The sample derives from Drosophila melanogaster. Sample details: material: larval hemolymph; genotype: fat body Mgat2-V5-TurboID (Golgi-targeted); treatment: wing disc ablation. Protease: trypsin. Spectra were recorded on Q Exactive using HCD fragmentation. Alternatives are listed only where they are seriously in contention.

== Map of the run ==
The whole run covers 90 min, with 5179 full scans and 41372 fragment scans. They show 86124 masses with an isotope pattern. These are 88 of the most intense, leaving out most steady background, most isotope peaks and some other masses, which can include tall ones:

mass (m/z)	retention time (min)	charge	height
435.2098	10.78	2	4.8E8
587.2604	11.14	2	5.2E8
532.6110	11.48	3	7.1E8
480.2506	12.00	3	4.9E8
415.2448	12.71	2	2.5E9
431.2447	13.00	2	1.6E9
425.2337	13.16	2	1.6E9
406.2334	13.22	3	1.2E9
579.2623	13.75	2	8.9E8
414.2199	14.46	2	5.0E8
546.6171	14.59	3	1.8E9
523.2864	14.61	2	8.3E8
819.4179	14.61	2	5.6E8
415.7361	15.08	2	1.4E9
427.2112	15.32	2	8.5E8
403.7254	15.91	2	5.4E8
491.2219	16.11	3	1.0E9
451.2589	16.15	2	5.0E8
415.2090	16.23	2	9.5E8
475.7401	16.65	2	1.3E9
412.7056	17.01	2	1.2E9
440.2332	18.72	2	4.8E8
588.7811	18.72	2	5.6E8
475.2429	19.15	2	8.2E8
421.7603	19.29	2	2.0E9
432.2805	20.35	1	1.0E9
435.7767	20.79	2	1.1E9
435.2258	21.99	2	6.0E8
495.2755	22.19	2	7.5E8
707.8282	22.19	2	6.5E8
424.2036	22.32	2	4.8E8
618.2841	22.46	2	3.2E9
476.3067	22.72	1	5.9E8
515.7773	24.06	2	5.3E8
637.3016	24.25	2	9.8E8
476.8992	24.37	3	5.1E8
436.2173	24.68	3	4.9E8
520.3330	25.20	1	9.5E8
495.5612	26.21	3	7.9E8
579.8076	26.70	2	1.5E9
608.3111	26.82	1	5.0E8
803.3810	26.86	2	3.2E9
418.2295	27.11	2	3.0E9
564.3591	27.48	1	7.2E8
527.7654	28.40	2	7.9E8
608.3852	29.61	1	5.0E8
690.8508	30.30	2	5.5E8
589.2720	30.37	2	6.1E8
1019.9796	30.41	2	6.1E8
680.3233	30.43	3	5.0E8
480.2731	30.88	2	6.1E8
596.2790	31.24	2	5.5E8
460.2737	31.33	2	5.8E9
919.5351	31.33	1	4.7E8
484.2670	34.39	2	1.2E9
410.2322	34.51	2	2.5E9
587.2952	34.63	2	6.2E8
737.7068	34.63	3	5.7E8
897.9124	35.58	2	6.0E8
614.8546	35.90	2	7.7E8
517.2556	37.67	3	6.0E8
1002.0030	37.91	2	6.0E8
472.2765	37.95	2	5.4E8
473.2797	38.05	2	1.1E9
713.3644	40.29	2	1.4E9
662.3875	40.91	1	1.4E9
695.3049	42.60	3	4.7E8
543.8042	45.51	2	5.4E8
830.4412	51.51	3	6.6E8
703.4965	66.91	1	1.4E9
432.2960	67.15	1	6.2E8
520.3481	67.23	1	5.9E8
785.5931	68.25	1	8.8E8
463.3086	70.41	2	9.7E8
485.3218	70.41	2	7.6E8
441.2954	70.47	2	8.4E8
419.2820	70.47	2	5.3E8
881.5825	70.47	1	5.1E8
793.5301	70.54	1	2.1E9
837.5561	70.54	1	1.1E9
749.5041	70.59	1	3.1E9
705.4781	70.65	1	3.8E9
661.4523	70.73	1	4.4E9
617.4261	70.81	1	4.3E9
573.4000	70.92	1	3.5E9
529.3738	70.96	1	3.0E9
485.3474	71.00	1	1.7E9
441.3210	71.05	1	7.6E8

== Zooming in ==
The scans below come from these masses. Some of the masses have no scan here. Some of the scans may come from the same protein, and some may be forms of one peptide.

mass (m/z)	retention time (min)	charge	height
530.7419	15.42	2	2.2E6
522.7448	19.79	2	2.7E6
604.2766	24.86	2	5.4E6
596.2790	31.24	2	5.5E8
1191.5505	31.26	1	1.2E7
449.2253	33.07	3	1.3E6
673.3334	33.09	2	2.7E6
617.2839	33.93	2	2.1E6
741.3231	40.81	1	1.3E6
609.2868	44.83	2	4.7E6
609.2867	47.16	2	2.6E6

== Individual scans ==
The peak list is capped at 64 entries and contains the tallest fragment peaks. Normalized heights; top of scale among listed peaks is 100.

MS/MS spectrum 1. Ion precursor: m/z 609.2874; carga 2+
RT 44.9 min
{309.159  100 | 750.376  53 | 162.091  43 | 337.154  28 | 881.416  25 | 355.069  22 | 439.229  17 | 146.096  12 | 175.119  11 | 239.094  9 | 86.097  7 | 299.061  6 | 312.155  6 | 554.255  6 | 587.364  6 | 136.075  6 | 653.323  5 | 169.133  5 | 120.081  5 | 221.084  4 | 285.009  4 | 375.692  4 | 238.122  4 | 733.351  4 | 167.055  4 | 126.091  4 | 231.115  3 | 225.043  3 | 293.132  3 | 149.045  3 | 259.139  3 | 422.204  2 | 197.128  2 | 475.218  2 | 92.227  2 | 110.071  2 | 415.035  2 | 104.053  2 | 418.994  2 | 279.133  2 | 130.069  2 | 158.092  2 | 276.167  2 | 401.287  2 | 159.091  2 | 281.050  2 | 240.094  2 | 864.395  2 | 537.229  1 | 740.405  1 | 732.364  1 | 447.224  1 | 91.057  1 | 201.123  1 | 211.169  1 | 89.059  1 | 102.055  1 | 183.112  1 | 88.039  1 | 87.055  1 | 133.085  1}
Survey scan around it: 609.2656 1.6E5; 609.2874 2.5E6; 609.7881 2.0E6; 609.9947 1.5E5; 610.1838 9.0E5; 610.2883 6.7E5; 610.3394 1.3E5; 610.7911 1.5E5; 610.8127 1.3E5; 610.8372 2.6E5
Peptide call: [Delta:H(2)C(2)]-FYMPVDYTR
Certainty: 85%
Lower-ranked matches: none
Assigned peaks: 88.04 (immonium D), 104.05 (immonium M), 120.08 (immonium F), 136.08 (immonium Y), 146.10 (a1), 158.09 (y1-NH3), 169.13 (int PV-CO), 175.12 (y1), 197.13 (int PV), 259.14 (y2-NH3), 276.17 (y2), 309.16 (a2), 312.16 (int PVD), 337.15 (b2), 375.69 (y6(2+)), 422.20 (y3-NH3), 439.23 (y3), 475.22 (int PVDY), 537.23 (y4-NH3), 554.26 (y4), 653.32 (y5), 732.36 (y6-H2O), 733.35 (y6-NH3), 750.38 (y6), 864.40 (y7-NH3), 881.42 (y7)

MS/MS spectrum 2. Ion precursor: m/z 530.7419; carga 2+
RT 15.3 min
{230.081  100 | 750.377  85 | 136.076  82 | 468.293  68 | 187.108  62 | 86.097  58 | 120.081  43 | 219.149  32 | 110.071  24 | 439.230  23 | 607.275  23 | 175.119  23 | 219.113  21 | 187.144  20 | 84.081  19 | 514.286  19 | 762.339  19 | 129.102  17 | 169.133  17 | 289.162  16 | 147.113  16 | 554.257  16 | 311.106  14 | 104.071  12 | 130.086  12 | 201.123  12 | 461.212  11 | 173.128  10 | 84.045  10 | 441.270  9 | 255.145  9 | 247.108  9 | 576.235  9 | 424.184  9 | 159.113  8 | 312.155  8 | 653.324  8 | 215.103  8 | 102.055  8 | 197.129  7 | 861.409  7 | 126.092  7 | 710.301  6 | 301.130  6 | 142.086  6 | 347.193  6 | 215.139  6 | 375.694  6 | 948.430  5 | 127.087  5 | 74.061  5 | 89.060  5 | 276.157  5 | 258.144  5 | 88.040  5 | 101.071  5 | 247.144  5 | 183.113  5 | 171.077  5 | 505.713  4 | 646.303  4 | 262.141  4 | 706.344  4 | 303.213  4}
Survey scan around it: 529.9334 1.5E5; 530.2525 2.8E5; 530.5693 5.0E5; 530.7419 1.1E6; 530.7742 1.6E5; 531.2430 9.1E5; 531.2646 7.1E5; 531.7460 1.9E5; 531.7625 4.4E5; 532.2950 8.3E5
Compared with scan 1, this peptide measures about 157.09 Da lighter. The peaks in common include that scan's y1, y3, y4, y5, y6 and y6(2+).
Peptide call: YM[Oxidation]PVDYTR
Certainty: 99%
Lower-ranked matches: none
Assigned peaks: 74.06 (immonium T), 88.04 (immonium D), 136.08 (immonium Y), 175.12 (y1), 247.11 (b2-CH4SO), 311.11 (b2), 312.16 (int PVD), 375.69 (y6(2+)), 439.23 (y3), 554.26 (y4), 653.32 (y5), 750.38 (y6)

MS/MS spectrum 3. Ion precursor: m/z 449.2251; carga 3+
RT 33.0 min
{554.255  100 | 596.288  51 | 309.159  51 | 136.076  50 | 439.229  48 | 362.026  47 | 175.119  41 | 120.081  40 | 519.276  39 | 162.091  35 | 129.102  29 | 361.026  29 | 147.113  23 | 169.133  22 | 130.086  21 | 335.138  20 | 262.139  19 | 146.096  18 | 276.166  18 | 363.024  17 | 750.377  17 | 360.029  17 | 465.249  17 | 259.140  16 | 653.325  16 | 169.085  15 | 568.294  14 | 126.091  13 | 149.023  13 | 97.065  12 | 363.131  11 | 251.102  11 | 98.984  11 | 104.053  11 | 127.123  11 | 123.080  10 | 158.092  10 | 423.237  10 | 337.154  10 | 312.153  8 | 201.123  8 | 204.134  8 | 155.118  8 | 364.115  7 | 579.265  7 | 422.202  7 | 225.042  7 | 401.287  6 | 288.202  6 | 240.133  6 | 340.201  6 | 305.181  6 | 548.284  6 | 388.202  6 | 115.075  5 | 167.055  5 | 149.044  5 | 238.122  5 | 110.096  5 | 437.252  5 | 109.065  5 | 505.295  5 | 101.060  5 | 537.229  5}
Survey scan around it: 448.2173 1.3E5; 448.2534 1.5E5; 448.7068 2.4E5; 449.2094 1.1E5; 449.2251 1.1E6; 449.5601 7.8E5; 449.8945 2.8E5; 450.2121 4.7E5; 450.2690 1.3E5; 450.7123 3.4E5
Compared with scan 1, this peptide measures about 128.09 Da heavier. Shared peaks include scan 1's y1, y2, y3, y4, y5 and y6. Moved by the same mass: that scan's b2 to 465.25 (b3 here).
Peptide call: [Delta:H(2)C(2)]-KFYMPVDYTR
Certainty: 80%
Lower-ranked matches: none
Assigned peaks: 104.05 (immonium M), 120.08 (immonium F), 127.12 (a1), 136.08 (immonium Y), 155.12 (b1), 158.09 (y1-NH3), 175.12 (y1), 259.14 (y2-NH3), 276.17 (y2), 312.15 (int PVD), 422.20 (y3-NH3), 437.25 (a3), 439.23 (y3), 465.25 (b3), 537.23 (y4-NH3), 554.26 (y4), 568.29 (a4), 579.27 (b4-NH3), 596.29 (b4), 653.33 (y5), 750.38 (y6)

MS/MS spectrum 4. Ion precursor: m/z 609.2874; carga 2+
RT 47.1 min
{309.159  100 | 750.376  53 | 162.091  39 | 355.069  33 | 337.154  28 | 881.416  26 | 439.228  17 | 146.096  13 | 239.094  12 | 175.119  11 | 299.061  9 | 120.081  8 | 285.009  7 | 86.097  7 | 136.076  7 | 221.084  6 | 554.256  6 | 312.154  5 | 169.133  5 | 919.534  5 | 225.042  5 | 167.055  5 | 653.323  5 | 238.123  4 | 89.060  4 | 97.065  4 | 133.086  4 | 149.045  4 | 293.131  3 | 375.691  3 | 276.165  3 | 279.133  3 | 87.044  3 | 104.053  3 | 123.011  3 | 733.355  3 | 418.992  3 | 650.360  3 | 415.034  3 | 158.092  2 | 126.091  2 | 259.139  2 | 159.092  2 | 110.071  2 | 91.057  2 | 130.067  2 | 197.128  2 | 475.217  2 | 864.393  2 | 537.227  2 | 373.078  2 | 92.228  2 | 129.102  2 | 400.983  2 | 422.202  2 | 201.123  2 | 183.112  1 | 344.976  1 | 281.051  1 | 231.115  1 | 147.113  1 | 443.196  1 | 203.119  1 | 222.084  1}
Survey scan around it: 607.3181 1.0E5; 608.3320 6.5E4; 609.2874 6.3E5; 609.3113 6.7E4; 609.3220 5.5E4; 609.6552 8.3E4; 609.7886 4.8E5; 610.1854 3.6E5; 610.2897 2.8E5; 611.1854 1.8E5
Same precursor as scan 1, but 2 min later. The peaks in common include that scan's y1, y2, y3, y4, y5, y6, y6(2+) and y7.
Peptide call: [Delta:H(2)C(2)]-FYMPVDYTR
Certainty: 85%
Lower-ranked matches: none
Assigned peaks: 104.05 (immonium M), 120.08 (immonium F), 136.08 (immonium Y), 146.10 (a1), 158.09 (y1-NH3), 169.13 (int PV-CO), 175.12 (y1), 197.13 (int PV), 259.14 (y2-NH3), 276.17 (y2), 309.16 (a2), 312.15 (int PVD), 337.15 (b2), 375.69 (y6(2+)), 422.20 (y3-NH3), 439.23 (y3), 443.20 (int MPVD), 475.22 (int PVDY), 537.23 (y4-NH3), 554.26 (y4), 653.32 (y5), 733.36 (y6-NH3), 750.38 (y6), 864.39 (y7-NH3), 881.42 (y7)

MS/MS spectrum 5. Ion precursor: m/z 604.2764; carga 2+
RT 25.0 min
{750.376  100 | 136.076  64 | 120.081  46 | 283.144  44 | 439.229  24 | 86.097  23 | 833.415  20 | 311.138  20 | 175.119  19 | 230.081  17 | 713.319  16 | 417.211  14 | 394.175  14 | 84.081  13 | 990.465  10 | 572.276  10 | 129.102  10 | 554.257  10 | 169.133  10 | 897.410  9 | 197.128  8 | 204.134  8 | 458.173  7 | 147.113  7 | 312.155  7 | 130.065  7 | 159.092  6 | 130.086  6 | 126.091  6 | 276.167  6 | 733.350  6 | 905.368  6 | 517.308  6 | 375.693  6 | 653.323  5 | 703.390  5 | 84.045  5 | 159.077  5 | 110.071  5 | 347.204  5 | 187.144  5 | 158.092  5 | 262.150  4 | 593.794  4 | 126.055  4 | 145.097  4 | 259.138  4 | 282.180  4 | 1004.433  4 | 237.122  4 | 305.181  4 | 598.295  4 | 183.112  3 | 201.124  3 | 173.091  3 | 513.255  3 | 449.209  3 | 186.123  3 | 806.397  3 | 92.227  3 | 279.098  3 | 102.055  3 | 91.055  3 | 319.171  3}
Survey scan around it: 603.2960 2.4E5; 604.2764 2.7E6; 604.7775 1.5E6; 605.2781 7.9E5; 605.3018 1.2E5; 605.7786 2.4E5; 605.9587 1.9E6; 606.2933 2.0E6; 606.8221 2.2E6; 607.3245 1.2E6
Compared with scan 2, the neutral mass is about 147.07 Da heavier. The peaks in common include that scan's y1, y3, y4, y5, y6 and y6(2+). Shifted by that mass: that scan's b2 to 458.17 (b3 here).
Peptide call: FYM[Oxidation]PVDYTR
Certainty: 99%
Lower-ranked matches: none
Assigned peaks: 120.08 (immonium F), 136.08 (immonium Y), 158.09 (y1-NH3), 169.13 (int PV-CO), 175.12 (y1), 197.13 (int PV), 259.14 (y2-NH3), 276.17 (y2), 279.10 (int DY), 283.14 (a2), 311.14 (b2), 312.16 (int PVD), 375.69 (y6(2+)), 394.18 (b3-CH4SO), 417.21 (y7-CH4SO(2+)), 439.23 (y3), 449.21 (y7(2+)), 458.17 (b3), 554.26 (y4), 572.28 (p-CH4SO(2+)), 653.32 (y5), 733.35 (y6-NH3), 750.38 (y6), 833.42 (y7-CH4SO), 897.41 (y7)

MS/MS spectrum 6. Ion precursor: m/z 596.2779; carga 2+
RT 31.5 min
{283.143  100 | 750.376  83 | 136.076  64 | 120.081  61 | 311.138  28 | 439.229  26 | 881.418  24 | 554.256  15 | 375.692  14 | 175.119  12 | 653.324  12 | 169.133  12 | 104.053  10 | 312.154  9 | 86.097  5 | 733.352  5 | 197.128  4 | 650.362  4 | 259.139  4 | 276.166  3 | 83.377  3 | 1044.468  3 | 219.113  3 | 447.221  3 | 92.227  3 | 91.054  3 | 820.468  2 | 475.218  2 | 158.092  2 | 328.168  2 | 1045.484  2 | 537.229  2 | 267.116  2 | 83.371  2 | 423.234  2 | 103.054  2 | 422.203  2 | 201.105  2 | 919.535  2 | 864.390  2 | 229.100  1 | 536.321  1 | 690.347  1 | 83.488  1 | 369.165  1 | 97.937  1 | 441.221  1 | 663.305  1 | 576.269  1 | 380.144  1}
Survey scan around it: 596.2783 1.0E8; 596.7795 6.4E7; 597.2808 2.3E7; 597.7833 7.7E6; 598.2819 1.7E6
Compared with scan 5, this peptide measures about 16.00 Da lighter. The peaks in common include scan 5's b2, y1, y2, y3, y4, y5, y6 and y6(2+). Shifted by that mass: that scan's y7 to 881.42.
Peptide call: FYMPVDYTR
Certainty: 99%
Lower-ranked matches: none
Assigned peaks: 104.05 (immonium M), 120.08 (immonium F), 136.08 (immonium Y), 158.09 (y1-NH3), 169.13 (int PV-CO), 175.12 (y1), 197.13 (int PV), 201.11 (int MP-CO), 229.10 (int MP), 259.14 (y2-NH3), 276.17 (y2), 283.14 (a2), 311.14 (b2), 312.15 (int PVD), 328.17 (int MPV), 375.69 (y6(2+)), 380.14 (int DYT), 422.20 (y3-NH3), 439.23 (y3), 475.22 (int PVDY), 537.23 (y4-NH3), 554.26 (y4), 576.27 (int PVDYT), 653.32 (y5), 733.35 (y6-NH3), 750.38 (y6), 864.39 (y7-NH3), 881.42 (y7)

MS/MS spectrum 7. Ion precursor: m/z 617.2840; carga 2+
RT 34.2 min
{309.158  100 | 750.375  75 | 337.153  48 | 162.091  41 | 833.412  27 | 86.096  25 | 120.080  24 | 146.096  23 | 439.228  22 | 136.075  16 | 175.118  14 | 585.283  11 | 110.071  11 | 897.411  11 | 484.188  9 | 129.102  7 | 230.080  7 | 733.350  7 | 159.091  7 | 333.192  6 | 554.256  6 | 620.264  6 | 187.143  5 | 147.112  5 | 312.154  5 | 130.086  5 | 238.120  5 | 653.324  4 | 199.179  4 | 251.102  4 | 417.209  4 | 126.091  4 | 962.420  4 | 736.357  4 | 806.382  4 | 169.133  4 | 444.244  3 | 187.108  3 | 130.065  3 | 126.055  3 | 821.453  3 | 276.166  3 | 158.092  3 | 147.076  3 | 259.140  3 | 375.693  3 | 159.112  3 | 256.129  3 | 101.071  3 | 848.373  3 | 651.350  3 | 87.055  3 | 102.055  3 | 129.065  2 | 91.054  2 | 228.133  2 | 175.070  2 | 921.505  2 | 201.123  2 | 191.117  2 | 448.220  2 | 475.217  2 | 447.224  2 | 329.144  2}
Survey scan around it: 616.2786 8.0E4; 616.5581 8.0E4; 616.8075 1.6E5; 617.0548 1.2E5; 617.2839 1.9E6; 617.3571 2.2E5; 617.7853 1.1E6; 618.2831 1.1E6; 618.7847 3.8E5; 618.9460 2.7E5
Against scan 1, this peptide measures about 15.99 Da heavier. The peaks in common include that scan's b2, y1, y2, y3, y4, y5, y6 and y6(2+). Shifted by that mass: that scan's y7 to 897.41.
Peptide call: [Delta:H(2)C(2)]-FYM[Oxidation]PVDYTR
Certainty: 85%
Lower-ranked matches: none
Assigned peaks: 120.08 (immonium F), 136.08 (immonium Y), 146.10 (a1), 158.09 (y1-NH3), 175.12 (y1), 259.14 (y2-NH3), 276.17 (y2), 309.16 (a2), 312.15 (int PVD), 337.15 (b2), 375.69 (y6(2+)), 439.23 (y3), 475.22 (int PVDY), 484.19 (b3), 554.26 (y4), 585.28 (p-CH4SO(2+)), 653.32 (y5), 733.35 (y6-NH3), 750.38 (y6), 833.41 (y7-CH4SO), 897.41 (y7)

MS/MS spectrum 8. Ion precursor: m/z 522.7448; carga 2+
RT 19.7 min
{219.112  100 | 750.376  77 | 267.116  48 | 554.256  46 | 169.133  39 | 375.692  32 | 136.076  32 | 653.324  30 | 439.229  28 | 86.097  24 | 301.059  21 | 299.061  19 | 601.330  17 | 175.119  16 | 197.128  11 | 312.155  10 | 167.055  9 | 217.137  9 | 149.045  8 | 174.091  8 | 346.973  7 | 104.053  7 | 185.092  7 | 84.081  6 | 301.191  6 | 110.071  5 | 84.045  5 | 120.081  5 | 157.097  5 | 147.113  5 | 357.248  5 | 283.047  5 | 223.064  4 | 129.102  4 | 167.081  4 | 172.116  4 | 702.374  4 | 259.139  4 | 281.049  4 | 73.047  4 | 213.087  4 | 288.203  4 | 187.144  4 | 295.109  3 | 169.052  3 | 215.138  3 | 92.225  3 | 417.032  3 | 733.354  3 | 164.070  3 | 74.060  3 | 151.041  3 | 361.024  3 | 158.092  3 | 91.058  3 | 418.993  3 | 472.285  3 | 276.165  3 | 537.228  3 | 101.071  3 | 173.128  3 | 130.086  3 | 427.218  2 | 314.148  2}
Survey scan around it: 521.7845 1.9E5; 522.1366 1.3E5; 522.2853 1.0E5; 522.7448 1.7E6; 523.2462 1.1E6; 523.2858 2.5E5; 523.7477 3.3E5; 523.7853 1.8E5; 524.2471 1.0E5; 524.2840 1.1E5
Against scan 2, the neutral mass is about 15.99 Da lighter. Shared peaks include scan 2's y1, y3, y4, y5, y6 and y6(2+). Moved by the same mass: scan 2's b2 to 295.11.
Peptide call: YMPVDYTR
Certainty: 99%
Lower-ranked matches: none
Assigned peaks: 74.06 (immonium T), 104.05 (immonium M), 136.08 (immonium Y), 158.09 (y1-NH3), 169.13 (int PV-CO), 175.12 (y1), 197.13 (int PV), 259.14 (y2-NH3), 267.12 (a2), 276.17 (y2), 295.11 (b2), 312.16 (int PVD), 375.69 (y6(2+)), 439.23 (y3), 537.23 (y4-NH3), 554.26 (y4), 653.32 (y5), 733.35 (y6-NH3), 750.38 (y6)

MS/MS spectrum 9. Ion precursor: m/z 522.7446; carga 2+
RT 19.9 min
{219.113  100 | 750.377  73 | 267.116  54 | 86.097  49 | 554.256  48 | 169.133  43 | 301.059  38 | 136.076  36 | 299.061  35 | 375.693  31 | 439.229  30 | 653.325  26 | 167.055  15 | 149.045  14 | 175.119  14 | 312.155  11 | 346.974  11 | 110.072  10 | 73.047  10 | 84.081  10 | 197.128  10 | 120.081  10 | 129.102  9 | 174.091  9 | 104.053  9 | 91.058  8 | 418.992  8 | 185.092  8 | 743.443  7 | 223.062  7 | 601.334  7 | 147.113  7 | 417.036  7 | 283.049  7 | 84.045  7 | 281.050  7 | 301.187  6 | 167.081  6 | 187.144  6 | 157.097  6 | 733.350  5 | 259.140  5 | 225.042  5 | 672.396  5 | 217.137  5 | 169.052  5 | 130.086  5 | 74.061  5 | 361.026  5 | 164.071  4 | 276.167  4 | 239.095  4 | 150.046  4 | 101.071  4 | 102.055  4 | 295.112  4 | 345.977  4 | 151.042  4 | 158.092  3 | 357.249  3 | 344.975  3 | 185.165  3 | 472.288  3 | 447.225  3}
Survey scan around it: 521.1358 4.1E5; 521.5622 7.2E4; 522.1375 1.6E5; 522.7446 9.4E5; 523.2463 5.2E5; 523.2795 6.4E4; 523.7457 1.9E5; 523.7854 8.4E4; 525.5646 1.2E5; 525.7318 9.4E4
Same precursor as scan 8 and at about the same time. Shared peaks include scan 8's b2, y1, y2, y3, y4, y5, y6 and y6(2+).
Peptide call: YMPVDYTR
Certainty: 99%
Lower-ranked matches: none
Assigned peaks: 74.06 (immonium T), 104.05 (immonium M), 136.08 (immonium Y), 158.09 (y1-NH3), 175.12 (y1), 259.14 (y2-NH3), 267.12 (a2), 276.17 (y2), 295.11 (b2), 312.16 (int PVD), 375.69 (y6(2+)), 439.23 (y3), 554.26 (y4), 653.33 (y5), 733.35 (y6-NH3), 750.38 (y6)

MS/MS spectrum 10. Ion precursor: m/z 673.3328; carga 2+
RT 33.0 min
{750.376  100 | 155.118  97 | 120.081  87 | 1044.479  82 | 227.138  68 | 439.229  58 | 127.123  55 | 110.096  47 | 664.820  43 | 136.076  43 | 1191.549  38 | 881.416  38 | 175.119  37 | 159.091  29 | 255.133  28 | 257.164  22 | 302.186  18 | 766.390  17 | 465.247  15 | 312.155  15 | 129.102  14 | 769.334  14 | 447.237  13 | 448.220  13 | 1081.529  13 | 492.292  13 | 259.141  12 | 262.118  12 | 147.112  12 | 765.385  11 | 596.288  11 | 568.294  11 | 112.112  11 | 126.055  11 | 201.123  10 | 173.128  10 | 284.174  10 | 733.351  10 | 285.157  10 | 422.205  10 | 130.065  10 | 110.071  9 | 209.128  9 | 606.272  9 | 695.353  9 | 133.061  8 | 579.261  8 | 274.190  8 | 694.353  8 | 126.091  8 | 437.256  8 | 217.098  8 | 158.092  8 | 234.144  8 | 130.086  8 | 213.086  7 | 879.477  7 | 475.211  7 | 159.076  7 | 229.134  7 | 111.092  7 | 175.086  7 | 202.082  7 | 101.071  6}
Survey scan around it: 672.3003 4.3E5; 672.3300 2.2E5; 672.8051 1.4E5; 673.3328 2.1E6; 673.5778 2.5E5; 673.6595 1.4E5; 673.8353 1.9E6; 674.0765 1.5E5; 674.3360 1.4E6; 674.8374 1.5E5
Compared with scan 1, this peptide measures about 128.09 Da heavier. Shared peaks include scan 1's y1, y3, y6 and y7. Moved by the same mass: that scan's b2 to 465.25 (b3 here).
Peptide call: [Delta:H(2)C(2)]-KFYMPVDYTR
Certainty: 90%
Lower-ranked matches: none
Assigned peaks: 120.08 (immonium F), 127.12 (a1), 136.08 (immonium Y), 155.12 (b1), 158.09 (y1-NH3), 175.12 (y1), 259.14 (y2-NH3), 274.19 (a2), 284.17 (b2-H2O), 285.16 (b2-NH3), 302.19 (b2), 312.16 (int PVD), 422.21 (y3-NH3), 437.26 (a3), 439.23 (y3), 447.24 (b3-H2O), 448.22 (b3-NH3), 465.25 (b3), 568.29 (a4), 579.26 (b4-NH3), 596.29 (b4), 664.82 (p-NH3(2+)), 733.35 (y6-NH3), 750.38 (y6), 881.42 (y7), 1044.48 (y8), 1191.55 (y9)

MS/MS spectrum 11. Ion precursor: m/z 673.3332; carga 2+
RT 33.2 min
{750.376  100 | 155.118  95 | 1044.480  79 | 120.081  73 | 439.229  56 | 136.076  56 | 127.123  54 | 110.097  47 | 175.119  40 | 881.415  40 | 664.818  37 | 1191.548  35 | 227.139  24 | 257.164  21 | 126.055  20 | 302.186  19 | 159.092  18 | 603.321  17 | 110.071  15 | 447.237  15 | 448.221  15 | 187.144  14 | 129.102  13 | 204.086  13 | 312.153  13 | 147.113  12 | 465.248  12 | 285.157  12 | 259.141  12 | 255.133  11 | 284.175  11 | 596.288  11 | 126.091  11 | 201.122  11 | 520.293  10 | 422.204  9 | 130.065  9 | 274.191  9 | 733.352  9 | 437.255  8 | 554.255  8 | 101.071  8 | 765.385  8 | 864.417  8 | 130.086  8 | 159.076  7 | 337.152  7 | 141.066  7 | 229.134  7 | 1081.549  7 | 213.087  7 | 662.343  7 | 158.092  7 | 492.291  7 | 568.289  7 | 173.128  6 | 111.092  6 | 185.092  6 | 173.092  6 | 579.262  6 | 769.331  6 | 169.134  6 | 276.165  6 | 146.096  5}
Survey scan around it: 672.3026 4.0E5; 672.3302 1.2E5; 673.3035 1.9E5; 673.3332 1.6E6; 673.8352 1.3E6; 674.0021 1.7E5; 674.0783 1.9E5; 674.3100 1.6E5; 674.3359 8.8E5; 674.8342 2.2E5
The same precursor as scan 10 and at about the same time. Recurring here: that scan's b3, b4, y1, y3, y6, y7, y8 and y9.
Peptide call: [Delta:H(2)C(2)]-KFYMPVDYTR
Certainty: 90%
Lower-ranked matches: none
Assigned peaks: 120.08 (immonium F), 127.12 (a1), 136.08 (immonium Y), 155.12 (b1), 158.09 (y1-NH3), 175.12 (y1), 259.14 (y2-NH3), 274.19 (a2), 276.17 (y2), 284.18 (b2-H2O), 285.16 (b2-NH3), 302.19 (b2), 312.15 (int PVD), 422.20 (y3-NH3), 437.26 (a3), 439.23 (y3), 447.24 (b3-H2O), 448.22 (b3-NH3), 465.25 (b3), 554.26 (y4), 579.26 (b4-NH3), 596.29 (b4), 664.82 (p-NH3(2+)), 733.35 (y6-NH3), 750.38 (y6), 881.42 (y7), 1044.48 (y8), 1191.55 (y9)

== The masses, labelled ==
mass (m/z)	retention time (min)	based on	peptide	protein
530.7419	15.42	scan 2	YM[Oxidation]PVDYTR	Lsp1beta (or a close relative)
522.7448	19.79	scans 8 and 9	YMPVDYTR	Lsp1beta (or a close relative)
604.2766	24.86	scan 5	FYM[Oxidation]PVDYTR	Lsp1beta (or a close relative)
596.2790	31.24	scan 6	FYMPVDYTR	Lsp1beta (or a close relative)
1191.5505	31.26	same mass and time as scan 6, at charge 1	FYMPVDYTR	Lsp1beta (or a close relative)
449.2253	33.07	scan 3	[Delta:H(2)C(2)]-KFYMPVDYTR (uncertain)	Lsp1beta (or a close relative), if the peptide is right
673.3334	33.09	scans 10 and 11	[Delta:H(2)C(2)]-KFYMPVDYTR	Lsp1beta (or a close relative)
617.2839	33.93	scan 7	[Delta:H(2)C(2)]-FYM[Oxidation]PVDYTR	Lsp1beta (or a close relative)
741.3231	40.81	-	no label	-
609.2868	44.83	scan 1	[Delta:H(2)C(2)]-FYMPVDYTR	Lsp1beta (or a close relative)
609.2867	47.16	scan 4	[Delta:H(2)C(2)]-FYMPVDYTR	Lsp1beta (or a close relative)

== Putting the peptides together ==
- Scans 1, 2, 4, 5, 6, 7, 8, 9, 10 and 11: 3 peptides of Larval serum protein 1 beta chain (Lsp1beta, P11996). These scans cover residues 267-276 of its 789 residues. Each could also come from a close relative. Scan 3 may belong here too.